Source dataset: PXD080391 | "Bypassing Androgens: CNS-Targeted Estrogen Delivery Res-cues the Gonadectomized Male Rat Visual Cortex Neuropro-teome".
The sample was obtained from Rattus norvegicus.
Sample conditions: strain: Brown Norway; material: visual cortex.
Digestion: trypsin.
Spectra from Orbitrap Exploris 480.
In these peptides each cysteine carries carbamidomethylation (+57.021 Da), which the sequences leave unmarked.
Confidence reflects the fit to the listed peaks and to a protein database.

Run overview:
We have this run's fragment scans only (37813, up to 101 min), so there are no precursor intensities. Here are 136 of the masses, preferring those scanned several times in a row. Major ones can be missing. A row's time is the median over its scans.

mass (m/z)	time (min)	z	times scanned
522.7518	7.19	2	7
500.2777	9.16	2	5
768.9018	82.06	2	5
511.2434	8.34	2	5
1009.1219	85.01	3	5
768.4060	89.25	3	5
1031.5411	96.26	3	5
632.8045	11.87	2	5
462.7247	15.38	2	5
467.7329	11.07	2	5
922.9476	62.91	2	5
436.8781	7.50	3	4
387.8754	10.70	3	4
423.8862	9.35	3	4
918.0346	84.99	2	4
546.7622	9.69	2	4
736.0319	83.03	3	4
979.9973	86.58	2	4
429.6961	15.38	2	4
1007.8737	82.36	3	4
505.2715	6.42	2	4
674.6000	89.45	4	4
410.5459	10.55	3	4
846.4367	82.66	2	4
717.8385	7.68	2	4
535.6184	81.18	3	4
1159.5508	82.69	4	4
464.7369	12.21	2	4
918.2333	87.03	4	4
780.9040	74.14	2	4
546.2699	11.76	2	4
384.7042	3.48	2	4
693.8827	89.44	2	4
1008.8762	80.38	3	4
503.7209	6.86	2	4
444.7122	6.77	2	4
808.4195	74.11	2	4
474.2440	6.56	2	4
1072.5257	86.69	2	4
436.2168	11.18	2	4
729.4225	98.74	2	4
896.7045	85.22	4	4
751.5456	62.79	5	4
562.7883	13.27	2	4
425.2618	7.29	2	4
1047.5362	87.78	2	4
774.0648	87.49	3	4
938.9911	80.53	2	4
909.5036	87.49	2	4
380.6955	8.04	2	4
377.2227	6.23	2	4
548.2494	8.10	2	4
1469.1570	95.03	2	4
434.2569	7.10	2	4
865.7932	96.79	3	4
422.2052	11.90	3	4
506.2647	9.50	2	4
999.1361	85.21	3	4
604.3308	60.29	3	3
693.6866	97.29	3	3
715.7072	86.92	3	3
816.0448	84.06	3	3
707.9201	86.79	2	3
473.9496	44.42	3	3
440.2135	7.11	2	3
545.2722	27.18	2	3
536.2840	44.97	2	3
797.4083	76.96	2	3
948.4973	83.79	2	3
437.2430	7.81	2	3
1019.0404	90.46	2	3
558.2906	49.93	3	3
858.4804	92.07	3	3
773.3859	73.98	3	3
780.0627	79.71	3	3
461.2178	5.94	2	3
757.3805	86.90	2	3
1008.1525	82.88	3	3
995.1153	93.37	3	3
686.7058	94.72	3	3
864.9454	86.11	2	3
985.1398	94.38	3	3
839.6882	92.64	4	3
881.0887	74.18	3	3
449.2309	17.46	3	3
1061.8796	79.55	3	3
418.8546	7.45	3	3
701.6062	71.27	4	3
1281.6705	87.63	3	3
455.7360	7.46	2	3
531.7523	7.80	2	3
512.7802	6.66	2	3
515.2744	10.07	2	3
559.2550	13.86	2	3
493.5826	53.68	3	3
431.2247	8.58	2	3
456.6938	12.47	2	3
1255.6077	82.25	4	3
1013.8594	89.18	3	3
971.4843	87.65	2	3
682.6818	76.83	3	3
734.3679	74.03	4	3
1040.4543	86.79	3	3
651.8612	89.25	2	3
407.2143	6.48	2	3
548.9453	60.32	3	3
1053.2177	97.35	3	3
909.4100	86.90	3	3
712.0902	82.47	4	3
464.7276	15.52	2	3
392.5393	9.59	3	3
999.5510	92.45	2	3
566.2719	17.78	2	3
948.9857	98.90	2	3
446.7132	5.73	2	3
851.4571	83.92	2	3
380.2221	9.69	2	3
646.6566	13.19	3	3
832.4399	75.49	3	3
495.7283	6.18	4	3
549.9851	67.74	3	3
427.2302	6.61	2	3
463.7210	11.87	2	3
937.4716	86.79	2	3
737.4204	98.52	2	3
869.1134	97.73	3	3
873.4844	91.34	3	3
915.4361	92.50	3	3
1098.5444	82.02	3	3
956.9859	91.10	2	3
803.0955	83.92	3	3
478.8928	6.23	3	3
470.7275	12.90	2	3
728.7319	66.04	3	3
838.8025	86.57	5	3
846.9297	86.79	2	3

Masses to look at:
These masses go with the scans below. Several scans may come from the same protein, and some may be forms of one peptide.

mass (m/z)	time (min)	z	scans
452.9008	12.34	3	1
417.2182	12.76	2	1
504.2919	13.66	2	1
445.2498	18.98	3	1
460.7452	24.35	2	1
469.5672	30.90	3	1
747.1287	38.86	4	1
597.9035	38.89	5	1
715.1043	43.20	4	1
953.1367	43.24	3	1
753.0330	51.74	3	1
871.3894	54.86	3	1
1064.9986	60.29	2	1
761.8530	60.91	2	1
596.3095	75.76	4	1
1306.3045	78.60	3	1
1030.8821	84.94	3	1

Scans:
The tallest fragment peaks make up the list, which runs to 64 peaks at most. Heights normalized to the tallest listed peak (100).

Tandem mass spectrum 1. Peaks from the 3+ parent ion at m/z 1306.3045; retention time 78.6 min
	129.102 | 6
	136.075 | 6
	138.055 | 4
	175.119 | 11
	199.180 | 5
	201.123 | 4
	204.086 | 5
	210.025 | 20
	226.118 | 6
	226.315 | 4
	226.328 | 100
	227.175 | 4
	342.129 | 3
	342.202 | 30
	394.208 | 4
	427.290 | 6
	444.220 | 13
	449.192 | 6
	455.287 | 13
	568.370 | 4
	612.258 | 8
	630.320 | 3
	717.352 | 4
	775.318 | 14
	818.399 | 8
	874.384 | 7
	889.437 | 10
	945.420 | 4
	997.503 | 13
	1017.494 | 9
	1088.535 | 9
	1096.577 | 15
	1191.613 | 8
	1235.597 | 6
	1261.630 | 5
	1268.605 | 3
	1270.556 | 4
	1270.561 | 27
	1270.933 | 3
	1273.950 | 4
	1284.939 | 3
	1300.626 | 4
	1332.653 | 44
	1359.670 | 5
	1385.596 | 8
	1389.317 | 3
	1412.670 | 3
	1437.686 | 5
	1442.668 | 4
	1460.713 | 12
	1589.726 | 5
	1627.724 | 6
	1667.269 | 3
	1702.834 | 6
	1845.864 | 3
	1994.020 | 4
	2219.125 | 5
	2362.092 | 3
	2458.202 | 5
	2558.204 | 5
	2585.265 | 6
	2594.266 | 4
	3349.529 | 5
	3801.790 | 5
Interpreted peaks:
y1: 175.12
y4: 444.22
y6: 630.32
y7: 717.35
y8: 818.40
y9: 889.44
y10: 1017.49
y11: 1088.54
y12: 1235.60
y13: 1332.65
y14: 1460.71
y16: 1702.83
y31: 3349.53
y34²⁺: 1845.86
y35³⁺: 1268.61
b2: 227.18
b3: 342.20
b4: 455.29
b5: 568.37
b12: 1359.67
b23: 2585.27
b9-H2O: 997.50
a2: 199.18
a4: 427.29
precursor-NH3³⁺: 1300.63
int(QP): 226.12
Proposed sequence: ILDILGETCKSEPVKEEGSELEQPFAQATSSVGPDR
Posterior probability: 0.99

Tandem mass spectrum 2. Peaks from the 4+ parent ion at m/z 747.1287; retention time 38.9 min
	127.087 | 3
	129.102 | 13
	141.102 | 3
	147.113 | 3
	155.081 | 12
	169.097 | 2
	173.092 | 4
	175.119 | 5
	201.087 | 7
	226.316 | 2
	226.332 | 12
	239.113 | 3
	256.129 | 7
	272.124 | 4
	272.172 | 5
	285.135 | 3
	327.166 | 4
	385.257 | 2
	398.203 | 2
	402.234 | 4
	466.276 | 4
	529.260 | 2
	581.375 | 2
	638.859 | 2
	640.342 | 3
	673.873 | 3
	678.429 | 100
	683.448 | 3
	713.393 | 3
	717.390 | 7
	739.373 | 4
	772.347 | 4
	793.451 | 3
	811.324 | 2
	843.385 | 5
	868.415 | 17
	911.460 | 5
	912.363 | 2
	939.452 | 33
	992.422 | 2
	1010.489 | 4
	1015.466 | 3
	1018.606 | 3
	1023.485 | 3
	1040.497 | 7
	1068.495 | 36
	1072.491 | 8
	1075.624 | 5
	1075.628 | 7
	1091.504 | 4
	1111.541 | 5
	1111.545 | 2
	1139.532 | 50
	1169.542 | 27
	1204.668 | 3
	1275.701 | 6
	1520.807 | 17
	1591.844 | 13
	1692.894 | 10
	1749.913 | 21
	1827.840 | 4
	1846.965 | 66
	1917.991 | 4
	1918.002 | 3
Interpreted peaks:
y1: 175.12
y2: 272.17
y3: 385.26
y5: 581.38
y6: 678.43
y7: 793.45
y9: 1018.61
y10: 1075.62
y11: 1204.67
y12: 1275.70
y13²⁺: 673.87
y14²⁺: 717.39
y15: 1520.81
y16: 1591.84
y17: 1692.89
y18: 1749.91
y19: 1846.97
y20: 1918.00
b4: 466.28
b7: 739.37
b8: 868.42
b9: 939.45
b10: 1068.50
b11: 1139.53
a9: 911.46
a10: 1040.50
a11: 1111.54
int(PG-CO): 127.09
int(AP-CO): 141.10
int(PG): 155.08
int(AP): 169.10
int(TA): 173.09
int(EA): 201.09
int(TH): 239.11
int(PGT): 256.13
int(AEA): 272.12
int(APGT): 327.17
int(GPKD): 398.20
Proposed sequence: KVTHGSEEAEAPGTASSAAEGPKDPPVLPR
Posterior probability: 0.99

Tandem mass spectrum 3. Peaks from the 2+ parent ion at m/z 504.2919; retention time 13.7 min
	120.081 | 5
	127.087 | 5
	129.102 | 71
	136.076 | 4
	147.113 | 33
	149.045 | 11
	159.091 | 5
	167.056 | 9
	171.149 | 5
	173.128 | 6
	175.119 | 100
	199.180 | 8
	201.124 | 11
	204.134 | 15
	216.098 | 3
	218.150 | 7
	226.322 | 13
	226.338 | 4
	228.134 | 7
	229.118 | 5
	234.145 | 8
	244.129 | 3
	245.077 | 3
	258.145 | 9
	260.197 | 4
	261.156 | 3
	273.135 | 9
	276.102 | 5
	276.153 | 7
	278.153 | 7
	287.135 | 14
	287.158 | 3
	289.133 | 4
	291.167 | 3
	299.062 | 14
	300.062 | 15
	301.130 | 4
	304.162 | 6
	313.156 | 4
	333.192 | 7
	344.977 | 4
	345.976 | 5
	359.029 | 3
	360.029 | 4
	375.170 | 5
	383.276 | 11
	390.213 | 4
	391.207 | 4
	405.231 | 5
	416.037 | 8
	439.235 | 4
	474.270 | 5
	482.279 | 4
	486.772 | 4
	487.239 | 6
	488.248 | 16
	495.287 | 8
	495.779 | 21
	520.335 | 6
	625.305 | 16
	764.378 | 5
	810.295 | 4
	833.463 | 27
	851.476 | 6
Interpreted peaks:
y1: 175.12
y4: 488.25
y5: 625.31
y5²⁺: 313.16
y6²⁺: 391.21
b3: 383.28
b4: 520.34
b7: 833.46
y6-NH3: 764.38
y7-NH3²⁺: 439.24
a2: 199.18
precursor-H2O²⁺: 495.29
precursor-NH3²⁺: 495.78
Proposed sequence: LLRHPTDR
Posterior probability: 0.95

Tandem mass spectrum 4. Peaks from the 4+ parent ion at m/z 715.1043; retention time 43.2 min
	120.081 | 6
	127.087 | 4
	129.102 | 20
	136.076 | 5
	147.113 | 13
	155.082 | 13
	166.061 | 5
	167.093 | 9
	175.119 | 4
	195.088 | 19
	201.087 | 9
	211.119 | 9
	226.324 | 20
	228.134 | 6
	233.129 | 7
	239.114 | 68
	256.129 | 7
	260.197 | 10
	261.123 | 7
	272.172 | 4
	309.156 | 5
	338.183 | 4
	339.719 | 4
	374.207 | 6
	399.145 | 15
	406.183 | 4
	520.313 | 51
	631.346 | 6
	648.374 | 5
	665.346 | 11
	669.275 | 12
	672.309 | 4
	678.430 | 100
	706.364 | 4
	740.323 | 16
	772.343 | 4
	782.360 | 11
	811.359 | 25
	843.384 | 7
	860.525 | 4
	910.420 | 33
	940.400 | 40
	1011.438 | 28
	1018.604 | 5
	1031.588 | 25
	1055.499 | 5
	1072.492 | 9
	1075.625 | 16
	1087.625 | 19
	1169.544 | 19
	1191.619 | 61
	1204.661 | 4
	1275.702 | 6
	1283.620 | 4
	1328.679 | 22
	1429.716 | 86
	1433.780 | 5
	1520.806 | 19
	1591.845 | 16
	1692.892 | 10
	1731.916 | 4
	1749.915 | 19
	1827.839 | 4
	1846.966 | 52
Relative to scan 2, the neutral mass is about 128.10 Da lighter. The peaks in common include that scan's y10, y11, y12, y15, y16, y17, y18 and y19. Moved by the same mass: that scan's b4 to 338.18 (b3 here), b8 to 740.32 (b7 here), b9 to 811.36 (b8 here), b10 to 940.40 (b9 here), b11 to 1011.44 (b10 here).
Interpreted peaks:
y1: 175.12
y2: 272.17
y6: 678.43
y6²⁺: 339.72
y9: 1018.60
y10: 1075.63
y11: 1204.66
y12: 1275.70
y14: 1433.78
y15: 1520.81
y16: 1591.85
y17: 1692.89
y18: 1749.92
y19: 1846.97
b3: 338.18
b7: 740.32
b8: 811.36
b8²⁺: 406.18
b9: 940.40
b10: 1011.44
y18-H2O: 1731.92
int(PGT): 256.13
Proposed sequence: VTHGSEEAEAPGTASSAAEGPKDPPVLPR
Posterior probability: 0.99
Likely also present: THCGNVLQPYLK, 2+, precursor 715.37. Ions: y1 147.11, b2 239.11, y2 260.20, b3 399.15, y4 520.31, y5 648.37, b6 669.28, b7 782.36, y7 860.53, b8 910.42, y9 1031.59, y10 1191.62, b11 1283.62, y11 1328.68

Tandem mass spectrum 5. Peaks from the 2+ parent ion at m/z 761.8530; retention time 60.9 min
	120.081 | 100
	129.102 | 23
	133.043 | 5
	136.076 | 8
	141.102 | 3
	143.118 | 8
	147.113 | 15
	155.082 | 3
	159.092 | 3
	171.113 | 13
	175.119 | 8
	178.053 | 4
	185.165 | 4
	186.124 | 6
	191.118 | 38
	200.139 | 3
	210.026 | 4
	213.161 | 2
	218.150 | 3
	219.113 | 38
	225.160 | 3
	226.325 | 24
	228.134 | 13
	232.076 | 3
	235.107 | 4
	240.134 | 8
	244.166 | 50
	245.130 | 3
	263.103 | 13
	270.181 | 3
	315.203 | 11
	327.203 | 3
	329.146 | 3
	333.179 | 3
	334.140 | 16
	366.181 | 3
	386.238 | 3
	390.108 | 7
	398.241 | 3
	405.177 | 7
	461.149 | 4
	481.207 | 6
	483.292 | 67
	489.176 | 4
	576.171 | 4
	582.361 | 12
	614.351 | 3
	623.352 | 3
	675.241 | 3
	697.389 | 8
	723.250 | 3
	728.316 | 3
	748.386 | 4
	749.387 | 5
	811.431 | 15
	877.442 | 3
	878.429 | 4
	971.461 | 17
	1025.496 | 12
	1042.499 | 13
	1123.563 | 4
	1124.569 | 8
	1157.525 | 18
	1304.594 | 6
Interpreted peaks:
y1: 147.11
y2: 244.17
y3: 315.20
y4: 386.24
y5: 483.29
y6: 582.36
y7: 697.39
y8: 811.43
y9: 971.46
y10: 1042.50
y11: 1157.53
y12: 1304.59
b2: 219.11
b3: 366.18
b4: 481.21
y1-H2O: 129.10
a2: 191.12
int(AC): 232.08
int(FD-CO): 235.11
int(PAA): 240.13
int(FD): 263.10
int(NDV): 329.15
int(AFD): 334.14
int(CND): 390.11
int(AFDA): 405.18
int(CNDV): 489.18
imm. F: 120.08
imm. C(cam): 133.04
Proposed sequence: FAFDACNDVPAAPK
Posterior probability: 0.99
Likely also present: AVVQVFEGTSGIDAK, 2+, precursor 760.90. Ions: b2 171.11, y2 218.15, b3 270.18, y3 333.18, b4 398.24, y8 748.39, y11 1123.56

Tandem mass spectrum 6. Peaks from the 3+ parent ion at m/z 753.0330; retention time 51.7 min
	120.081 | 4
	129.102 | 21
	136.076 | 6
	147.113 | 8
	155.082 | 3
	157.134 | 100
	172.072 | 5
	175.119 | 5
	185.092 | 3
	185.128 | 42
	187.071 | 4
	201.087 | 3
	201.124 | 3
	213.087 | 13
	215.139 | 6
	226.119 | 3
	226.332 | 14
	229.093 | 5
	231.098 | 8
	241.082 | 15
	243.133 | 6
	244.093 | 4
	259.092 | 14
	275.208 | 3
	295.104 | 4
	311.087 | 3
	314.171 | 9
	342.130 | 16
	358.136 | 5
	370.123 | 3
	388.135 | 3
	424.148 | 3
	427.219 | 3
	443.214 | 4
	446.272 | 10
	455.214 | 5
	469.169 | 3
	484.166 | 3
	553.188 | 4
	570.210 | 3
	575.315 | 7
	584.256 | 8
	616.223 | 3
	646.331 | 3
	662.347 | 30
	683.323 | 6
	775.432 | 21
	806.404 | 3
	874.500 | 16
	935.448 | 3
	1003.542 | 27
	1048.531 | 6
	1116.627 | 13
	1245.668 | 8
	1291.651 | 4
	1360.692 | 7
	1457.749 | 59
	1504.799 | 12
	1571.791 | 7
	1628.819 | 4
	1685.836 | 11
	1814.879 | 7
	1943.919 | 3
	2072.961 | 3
Interpreted peaks:
y1: 147.11
y2: 275.21
y4: 446.27
y5: 575.32
y6: 662.35
y7: 775.43
y8: 874.50
y9: 1003.54
y10: 1116.63
y11: 1245.67
y12: 1360.69
y13: 1457.75
y14: 1571.79
y15: 1628.82
y16: 1685.84
y17: 1814.88
y18: 1943.92
y19: 2072.96
b2: 185.13
b3: 314.17
b4: 443.21
y1-H2O: 129.10
y15-NH3²⁺: 806.40
a2: 157.13
int(GN): 172.07
int(PD-CO): 185.09
int(EG): 187.07
int(IS): 201.12
int(PD): 213.09
int(IE-CO): 215.14
int(GGN): 229.09
int(EE-CO): 231.10
int(EE-H2O): 241.08
int(IE): 243.13
int(EGG): 244.09
int(EE): 259.09
int(PDE): 342.13
int(EGGN): 358.14
int(EEE-H2O): 370.12
int(EEE): 388.14
int(PDEI): 455.21
int(PDEIE): 584.26
int(PDEIEV): 683.32
Proposed sequence: AIEEEGGNPDEIEVISEGNKK
Posterior probability: 0.99

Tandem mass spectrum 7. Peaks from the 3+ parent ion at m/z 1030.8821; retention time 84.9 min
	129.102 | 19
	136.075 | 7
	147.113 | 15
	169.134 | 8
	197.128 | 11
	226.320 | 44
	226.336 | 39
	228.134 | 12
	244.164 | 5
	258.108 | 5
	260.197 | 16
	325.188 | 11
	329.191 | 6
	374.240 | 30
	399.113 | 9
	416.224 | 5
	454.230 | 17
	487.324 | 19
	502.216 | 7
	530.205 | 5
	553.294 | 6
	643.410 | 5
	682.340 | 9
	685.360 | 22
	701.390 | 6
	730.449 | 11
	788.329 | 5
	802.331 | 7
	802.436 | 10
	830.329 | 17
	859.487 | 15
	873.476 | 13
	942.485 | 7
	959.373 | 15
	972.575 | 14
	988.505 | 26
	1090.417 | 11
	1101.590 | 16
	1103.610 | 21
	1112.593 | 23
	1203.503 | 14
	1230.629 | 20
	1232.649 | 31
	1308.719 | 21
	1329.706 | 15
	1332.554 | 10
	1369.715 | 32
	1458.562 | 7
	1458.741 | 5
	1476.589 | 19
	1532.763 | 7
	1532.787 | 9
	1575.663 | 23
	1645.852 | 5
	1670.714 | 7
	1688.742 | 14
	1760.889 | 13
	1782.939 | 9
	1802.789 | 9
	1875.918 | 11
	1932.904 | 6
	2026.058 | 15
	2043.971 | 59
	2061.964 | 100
Interpreted peaks:
y3: 329.19
y4: 416.22
y7: 701.39
y8: 802.44
y9: 873.48
y10: 988.51
y11: 1101.59
y12: 1230.63
y13: 1329.71
y14: 1458.74
y17: 1782.94
b8: 685.36
b10: 942.49
b12: 1112.59
b14: 1308.72
int(PVQ): 325.19
int(PVQE): 454.23
int(PVQEV): 553.29
int(PVQEVE): 682.34
Proposed sequence: AVAAATAEKEAVPVPVQEVEIDATTALSGPR
Posterior probability: 0.90

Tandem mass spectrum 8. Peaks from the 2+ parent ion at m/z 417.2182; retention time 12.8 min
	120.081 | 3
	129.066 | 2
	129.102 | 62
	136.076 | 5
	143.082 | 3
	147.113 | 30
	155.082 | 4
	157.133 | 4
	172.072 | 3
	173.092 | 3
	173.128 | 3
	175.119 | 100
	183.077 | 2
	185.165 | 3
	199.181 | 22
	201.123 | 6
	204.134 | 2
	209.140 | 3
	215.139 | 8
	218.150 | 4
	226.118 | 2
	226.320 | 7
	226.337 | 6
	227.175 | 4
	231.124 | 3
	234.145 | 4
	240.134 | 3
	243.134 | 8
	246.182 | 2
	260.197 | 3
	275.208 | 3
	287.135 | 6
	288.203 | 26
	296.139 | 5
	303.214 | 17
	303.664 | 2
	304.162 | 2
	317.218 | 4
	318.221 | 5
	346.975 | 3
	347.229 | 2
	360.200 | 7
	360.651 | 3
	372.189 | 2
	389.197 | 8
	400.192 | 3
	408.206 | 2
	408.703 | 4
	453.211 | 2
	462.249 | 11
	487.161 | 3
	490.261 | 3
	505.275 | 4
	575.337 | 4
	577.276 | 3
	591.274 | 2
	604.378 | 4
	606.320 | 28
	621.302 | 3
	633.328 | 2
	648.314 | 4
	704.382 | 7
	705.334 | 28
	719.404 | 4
Interpreted peaks:
y1: 175.12
y4: 462.25
y5: 577.28
y6: 648.31
y7: 705.33
b4: 372.19
b3-NH3: 240.13
precursor-NH3²⁺: 408.70
Proposed sequence: KGADGVMR
Posterior probability: 0.99

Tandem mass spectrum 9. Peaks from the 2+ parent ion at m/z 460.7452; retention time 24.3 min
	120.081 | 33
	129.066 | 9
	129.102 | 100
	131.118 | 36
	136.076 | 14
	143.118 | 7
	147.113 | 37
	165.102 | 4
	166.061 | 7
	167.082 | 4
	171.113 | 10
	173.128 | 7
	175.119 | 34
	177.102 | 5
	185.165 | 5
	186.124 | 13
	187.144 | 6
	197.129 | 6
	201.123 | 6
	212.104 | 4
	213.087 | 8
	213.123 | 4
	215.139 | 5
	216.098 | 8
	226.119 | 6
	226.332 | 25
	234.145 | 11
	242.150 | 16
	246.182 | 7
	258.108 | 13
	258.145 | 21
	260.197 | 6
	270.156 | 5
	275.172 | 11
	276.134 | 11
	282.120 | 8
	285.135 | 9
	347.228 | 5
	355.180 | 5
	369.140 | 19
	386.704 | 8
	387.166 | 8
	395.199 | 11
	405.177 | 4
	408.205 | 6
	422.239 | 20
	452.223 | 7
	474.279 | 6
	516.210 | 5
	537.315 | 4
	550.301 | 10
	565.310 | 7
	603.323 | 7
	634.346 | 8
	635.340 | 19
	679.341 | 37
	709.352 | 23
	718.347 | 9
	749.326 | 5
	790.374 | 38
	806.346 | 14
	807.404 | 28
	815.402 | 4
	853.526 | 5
Interpreted peaks:
y1: 147.11
y2: 275.17
y3: 422.24
y4: 550.30
y5: 679.34
y6: 807.40
b2: 242.15
y1-H2O: 129.10
y2-NH3: 258.15
y6-NH3: 790.37
y6-H2O²⁺: 395.20
int(EQF-H2O): 387.17
int(EQF): 405.18
imm. F: 120.08
Proposed sequence: IQEQFQK
Posterior probability: 0.99

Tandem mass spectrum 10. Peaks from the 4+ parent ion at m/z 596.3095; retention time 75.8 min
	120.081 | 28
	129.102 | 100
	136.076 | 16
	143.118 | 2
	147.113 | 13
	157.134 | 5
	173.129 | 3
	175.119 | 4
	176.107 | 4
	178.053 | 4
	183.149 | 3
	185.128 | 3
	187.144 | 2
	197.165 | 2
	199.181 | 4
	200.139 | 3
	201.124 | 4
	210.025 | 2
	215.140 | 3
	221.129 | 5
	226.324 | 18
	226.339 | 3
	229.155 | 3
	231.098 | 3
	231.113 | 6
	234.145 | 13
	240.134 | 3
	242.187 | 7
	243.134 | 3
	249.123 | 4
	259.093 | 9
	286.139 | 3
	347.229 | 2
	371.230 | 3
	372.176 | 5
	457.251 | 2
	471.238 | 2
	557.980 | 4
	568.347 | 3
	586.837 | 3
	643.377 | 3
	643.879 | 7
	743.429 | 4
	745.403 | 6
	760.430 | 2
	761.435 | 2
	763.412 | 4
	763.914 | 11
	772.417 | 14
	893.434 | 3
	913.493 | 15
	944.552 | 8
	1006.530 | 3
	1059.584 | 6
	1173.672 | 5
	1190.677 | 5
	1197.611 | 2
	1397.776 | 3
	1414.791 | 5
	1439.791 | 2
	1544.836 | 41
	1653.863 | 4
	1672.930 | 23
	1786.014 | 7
Interpreted peaks:
y1: 175.12
y6: 745.40
y8: 913.49
y8²⁺: 457.25
y10: 1197.61
y15: 1653.86
b2: 249.12
b2-H2O: 231.11
a2: 221.13
imm. F: 120.08
Proposed sequence: FTVPFHQALSGFHPAPLCSIR
Posterior probability: 0.90

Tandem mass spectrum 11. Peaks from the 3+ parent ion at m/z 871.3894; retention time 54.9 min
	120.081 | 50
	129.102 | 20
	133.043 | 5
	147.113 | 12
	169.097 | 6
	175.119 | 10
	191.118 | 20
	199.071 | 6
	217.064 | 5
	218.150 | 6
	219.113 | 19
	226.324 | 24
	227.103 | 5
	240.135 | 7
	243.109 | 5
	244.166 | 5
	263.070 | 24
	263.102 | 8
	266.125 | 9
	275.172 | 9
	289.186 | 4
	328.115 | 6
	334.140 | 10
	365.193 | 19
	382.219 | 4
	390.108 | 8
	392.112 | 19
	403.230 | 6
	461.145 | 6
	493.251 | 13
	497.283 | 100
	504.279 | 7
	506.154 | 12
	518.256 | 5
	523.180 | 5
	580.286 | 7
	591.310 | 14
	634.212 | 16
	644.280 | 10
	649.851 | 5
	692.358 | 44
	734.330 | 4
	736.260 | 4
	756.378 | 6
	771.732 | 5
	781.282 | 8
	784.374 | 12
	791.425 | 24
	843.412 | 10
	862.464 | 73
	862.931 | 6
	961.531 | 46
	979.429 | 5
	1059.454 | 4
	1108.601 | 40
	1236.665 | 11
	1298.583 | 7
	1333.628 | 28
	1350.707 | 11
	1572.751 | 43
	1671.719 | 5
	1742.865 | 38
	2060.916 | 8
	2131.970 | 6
Relative to scan 5, this peptide measures about 1089.45 Da heavier. The peaks in common include scan 5's b2 and y1. Shifted by that mass: that scan's y2 to 1333.63 (y13 here), y5 to 1572.75 (y16 here), y9 to 2060.92 (y20 here), y10 to 2131.97 (y21 here).
Interpreted peaks:
y1: 147.11
y2: 275.17
y5: 518.26
y7: 734.33
y10: 979.43
y13: 1333.63
y16: 1572.75
y20: 2060.92
y21: 2131.97
b2: 219.11
y1-H2O: 129.10
a2: 191.12
int(PAA): 240.14
int(AFD): 334.14
int(CND): 390.11
int(DACN): 461.15
imm. F: 120.08
imm. C(cam): 133.04
Proposed sequence: FAFDACNDVPAAPKESSASEGADQK
Posterior probability: 0.90

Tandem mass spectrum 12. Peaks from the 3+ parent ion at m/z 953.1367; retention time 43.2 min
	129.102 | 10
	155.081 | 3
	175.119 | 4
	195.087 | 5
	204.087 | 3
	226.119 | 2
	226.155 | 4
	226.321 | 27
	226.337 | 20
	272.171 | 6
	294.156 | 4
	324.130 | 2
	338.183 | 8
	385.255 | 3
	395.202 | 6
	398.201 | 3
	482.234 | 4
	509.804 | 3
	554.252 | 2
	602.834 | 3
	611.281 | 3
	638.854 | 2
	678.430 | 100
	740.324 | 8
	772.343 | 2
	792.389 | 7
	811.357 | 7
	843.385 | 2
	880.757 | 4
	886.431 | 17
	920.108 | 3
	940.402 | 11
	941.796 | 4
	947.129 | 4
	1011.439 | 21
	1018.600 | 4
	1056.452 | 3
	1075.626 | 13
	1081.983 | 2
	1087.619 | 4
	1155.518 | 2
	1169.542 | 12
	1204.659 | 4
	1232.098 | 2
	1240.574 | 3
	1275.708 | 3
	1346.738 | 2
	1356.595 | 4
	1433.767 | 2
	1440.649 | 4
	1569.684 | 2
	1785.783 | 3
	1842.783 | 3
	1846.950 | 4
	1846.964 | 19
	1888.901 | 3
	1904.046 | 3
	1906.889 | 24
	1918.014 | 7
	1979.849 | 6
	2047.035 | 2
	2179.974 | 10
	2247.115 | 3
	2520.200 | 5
Same neutral mass as scan 4, at another charge and at about the same time. The peaks in common include scan 4's y2, y6, y9, y10, y11, y12, y14 and y19.
Interpreted peaks:
y1: 175.12
y2: 272.17
y3: 385.26
y6: 678.43
y9: 1018.60
y9²⁺: 509.80
y10: 1075.63
y11: 1204.66
y11²⁺: 602.83
y12: 1275.71
y13: 1346.74
y14: 1433.77
y19: 1846.96
y20: 1918.01
y21: 2047.04
y23: 2247.12
y25²⁺: 1232.10
y26: 2520.20
y27³⁺: 886.43
y28³⁺: 920.11
b3: 338.18
b4: 395.20
b5: 482.23
b6: 611.28
b7: 740.32
b8: 811.36
b9: 940.40
b10: 1011.44
b23: 2179.97
b23-NH3²⁺: 1081.98
precursor-H2O³⁺: 947.13
int(PG): 155.08
int(HG): 195.09
int(APG): 226.12
int(PK): 226.16
int(GPKD): 398.20
Proposed sequence: VTHGSEEAEAPGTASSAAEGPKDPPVLPR
Posterior probability: 0.99

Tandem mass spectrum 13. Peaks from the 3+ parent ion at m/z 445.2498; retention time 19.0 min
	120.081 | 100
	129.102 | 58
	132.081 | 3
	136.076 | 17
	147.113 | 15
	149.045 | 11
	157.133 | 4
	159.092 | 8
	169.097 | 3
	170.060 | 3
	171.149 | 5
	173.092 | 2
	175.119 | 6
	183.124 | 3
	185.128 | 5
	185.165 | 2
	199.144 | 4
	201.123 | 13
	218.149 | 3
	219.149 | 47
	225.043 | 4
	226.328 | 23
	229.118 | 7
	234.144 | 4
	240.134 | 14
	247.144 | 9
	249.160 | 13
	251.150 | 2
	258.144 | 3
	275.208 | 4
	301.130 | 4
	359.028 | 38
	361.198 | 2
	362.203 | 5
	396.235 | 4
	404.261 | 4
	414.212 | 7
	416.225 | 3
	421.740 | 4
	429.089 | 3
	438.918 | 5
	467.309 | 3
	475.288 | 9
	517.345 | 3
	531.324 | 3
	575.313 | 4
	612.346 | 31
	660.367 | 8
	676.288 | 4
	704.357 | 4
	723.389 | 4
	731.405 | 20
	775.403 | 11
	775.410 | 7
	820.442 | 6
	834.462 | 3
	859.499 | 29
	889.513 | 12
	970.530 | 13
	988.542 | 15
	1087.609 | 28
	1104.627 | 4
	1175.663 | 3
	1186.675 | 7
Interpreted peaks: -
Proposed sequence: not identified

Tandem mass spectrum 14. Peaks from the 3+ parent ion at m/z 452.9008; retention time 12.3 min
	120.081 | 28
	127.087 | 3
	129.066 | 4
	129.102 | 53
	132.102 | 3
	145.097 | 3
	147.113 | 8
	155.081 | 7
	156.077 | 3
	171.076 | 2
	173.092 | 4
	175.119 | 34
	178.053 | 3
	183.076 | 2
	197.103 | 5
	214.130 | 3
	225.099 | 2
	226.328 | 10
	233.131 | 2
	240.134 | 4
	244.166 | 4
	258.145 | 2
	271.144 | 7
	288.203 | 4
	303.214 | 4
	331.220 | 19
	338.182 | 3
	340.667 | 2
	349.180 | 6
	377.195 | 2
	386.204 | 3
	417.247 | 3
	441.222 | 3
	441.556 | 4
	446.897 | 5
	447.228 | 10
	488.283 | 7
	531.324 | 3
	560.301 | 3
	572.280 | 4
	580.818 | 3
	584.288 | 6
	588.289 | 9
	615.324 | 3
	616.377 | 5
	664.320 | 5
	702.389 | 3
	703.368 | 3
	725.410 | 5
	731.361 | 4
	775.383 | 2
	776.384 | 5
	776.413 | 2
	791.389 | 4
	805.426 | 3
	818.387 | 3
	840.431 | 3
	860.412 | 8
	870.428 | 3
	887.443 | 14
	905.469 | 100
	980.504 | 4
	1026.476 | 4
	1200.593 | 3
Interpreted peaks:
y1: 175.12
y2: 331.22
y8: 980.50
y9²⁺: 572.28
b2: 214.13
b3: 377.20
b5: 588.29
b9: 1026.48
y5-NH3: 615.32
b2-NH3: 197.10
precursor-H2O³⁺: 446.90
precursor-NH3³⁺: 447.23
Proposed sequence: GRYPNHSVDRR
Posterior probability: 0.99

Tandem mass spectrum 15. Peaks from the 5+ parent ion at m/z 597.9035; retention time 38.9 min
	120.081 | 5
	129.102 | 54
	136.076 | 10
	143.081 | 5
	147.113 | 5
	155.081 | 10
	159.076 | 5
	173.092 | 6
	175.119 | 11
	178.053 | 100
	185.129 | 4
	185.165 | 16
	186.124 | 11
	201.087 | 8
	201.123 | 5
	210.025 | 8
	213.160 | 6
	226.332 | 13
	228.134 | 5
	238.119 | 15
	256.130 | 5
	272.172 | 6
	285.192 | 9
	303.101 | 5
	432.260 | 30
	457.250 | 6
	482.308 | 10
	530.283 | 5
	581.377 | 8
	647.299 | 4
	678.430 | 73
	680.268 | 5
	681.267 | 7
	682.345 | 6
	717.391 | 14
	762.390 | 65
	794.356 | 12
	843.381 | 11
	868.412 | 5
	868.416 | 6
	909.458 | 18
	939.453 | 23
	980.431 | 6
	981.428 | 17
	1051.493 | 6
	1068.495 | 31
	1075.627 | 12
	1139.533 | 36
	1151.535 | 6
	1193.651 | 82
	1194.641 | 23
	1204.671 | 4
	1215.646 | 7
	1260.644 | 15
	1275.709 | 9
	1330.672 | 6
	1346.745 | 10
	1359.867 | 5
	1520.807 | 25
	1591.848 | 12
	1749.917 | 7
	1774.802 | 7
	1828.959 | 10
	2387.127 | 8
The same neutral mass as scan 2, in a different charge state and at about the same time. The peaks in common include that scan's y6, y10, y11, y12, y14²⁺, y15, y16 and y18.
Interpreted peaks:
y1: 175.12
y2: 272.17
y5: 581.38
y6: 678.43
y10: 1075.63
y11: 1204.67
y12: 1275.71
y13: 1346.75
y14²⁺: 717.39
y15: 1520.81
y16: 1591.85
y18: 1749.92
b8: 868.42
b9: 939.45
b10: 1068.50
b11: 1139.53
y19-H2O: 1828.96
b25-H2O: 2387.13
int(PGT-H2O): 238.12
int(PGT): 256.13
Proposed sequence: KVTHGSEEAEAPGTASSAAEGPKDPPVLPR
Posterior probability: 0.99
Likely also present: VGKFPFAANSR, 2+, precursor 597.32. Ions: b3 285.19, b4 432.26, y7 762.39, y8 909.46

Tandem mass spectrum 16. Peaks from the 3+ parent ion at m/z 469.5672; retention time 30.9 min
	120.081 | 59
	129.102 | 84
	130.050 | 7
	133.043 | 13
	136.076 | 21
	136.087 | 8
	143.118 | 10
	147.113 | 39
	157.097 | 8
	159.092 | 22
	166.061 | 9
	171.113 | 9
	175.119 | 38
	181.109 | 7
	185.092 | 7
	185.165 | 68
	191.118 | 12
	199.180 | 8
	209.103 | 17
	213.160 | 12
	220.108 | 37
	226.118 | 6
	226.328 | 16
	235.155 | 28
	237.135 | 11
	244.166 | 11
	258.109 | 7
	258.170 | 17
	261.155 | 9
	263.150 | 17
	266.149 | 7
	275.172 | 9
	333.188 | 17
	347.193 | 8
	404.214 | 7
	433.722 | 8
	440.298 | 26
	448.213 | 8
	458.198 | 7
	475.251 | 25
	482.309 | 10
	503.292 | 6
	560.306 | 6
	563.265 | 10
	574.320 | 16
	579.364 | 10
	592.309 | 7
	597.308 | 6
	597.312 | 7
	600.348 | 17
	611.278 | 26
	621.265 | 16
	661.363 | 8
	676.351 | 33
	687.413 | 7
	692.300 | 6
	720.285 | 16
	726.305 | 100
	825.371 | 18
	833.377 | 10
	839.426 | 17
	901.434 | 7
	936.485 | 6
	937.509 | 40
Interpreted peaks:
y1: 175.12
y4: 503.29
y5: 600.35
y7²⁺: 475.25
b4: 458.20
b5: 621.27
imm. Y: 136.08
imm. W: 159.09
Proposed sequence: RDDAYWPEAKR
Posterior probability: 0.90

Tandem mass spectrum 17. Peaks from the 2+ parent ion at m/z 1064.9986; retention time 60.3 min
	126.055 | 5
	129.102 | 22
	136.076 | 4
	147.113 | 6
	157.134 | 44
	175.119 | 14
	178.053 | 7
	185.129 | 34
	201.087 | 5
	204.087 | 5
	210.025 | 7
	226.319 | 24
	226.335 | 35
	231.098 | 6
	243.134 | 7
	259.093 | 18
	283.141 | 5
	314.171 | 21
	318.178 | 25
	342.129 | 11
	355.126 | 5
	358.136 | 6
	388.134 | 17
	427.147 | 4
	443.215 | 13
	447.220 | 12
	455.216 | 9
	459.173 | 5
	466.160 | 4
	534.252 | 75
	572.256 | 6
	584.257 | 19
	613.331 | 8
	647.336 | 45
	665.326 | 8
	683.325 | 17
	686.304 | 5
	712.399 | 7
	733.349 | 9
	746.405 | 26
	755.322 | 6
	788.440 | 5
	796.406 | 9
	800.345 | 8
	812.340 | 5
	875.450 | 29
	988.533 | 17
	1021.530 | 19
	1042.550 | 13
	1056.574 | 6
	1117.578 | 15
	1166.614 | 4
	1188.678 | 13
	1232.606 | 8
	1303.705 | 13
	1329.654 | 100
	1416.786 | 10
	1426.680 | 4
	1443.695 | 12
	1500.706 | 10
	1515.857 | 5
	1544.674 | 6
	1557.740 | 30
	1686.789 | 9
Compared with scan 6, the neutral mass is about 128.09 Da lighter. Recurring here: that scan's b2, b3, b4 and y1. Moved by the same mass: that scan's y4 to 318.18 (y3 here), y5 to 447.22 (y4 here), y6 to 534.25 (y5 here), y7 to 647.34 (y6 here), y8 to 746.41 (y7 here).
Interpreted peaks:
y1: 147.11
y3: 318.18
y4: 447.22
y5: 534.25
y6: 647.34
y7: 746.41
y8: 875.45
y9: 988.53
y10: 1117.58
y11: 1232.61
y12: 1329.65
y12²⁺: 665.33
y13: 1443.70
y14: 1500.71
y15: 1557.74
y16: 1686.79
b2: 185.13
b3: 314.17
b4: 443.22
b5: 572.26
b7: 686.30
b8: 800.35
y1-H2O: 129.10
y13-NH3: 1426.68
a2: 157.13
int(EE-CO): 231.10
int(IE): 243.13
int(EE): 259.09
int(PDE): 342.13
int(EGGN): 358.14
int(EEE): 388.13
int(PDEI): 455.22
int(PDEIE): 584.26
int(PDEIEV): 683.33
Proposed sequence: AIEEEGGNPDEIEVISEGNK
Posterior probability: 0.99

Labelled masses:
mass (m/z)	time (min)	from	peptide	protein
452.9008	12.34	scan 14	GRYPNHSVDRR	Safb
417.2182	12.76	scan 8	KGADGVMR	Snap91
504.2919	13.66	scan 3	LLRHPTDR	Nudcd3
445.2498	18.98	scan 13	not assigned	-
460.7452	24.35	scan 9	IQEQFQK	Nudcd3
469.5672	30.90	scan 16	RDDAYWPEAKR	Safb
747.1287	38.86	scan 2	KVTHGSEEAEAPGTASSAAEGPKDPPVLPR	Nudcd3
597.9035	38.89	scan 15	KVTHGSEEAEAPGTASSAAEGPKDPPVLPR	Nudcd3
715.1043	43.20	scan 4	VTHGSEEAEAPGTASSAAEGPKDPPVLPR	Nudcd3
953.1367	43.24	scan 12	VTHGSEEAEAPGTASSAAEGPKDPPVLPR	Nudcd3
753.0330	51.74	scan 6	AIEEEGGNPDEIEVISEGNKK	Safb
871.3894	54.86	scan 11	FAFDACNDVPAAPKESSASEGADQK	Safb
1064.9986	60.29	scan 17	AIEEEGGNPDEIEVISEGNK	Safb
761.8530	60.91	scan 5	FAFDACNDVPAAPK	Safb
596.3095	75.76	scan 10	FTVPFHQALSGFHPAPLCSIR	Armt1
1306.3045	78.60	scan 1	ILDILGETCKSEPVKEEGSELEQPFAQATSSVGPDR	Safb
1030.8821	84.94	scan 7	AVAAATAEKEAVPVPVQEVEIDATTALSGPR	Nudcd3

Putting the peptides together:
- Scans 1, 5, 6, 11, 14, 16 and 17: 7 peptides of Scaffold attachment factor B1 (Safb, O88453). These scans cover residues 64-84, 216-251, 379-403, 743-753 and 779-789 of its 931 residues.
- Scans 2, 3, 4, 7, 9, 12 and 15: 5 peptides of NudC domain containing 3 (Nudcd3, A0A8I6A4I4). These scans cover residues 43-50, 97-127 and 143-179 of its 363 residues.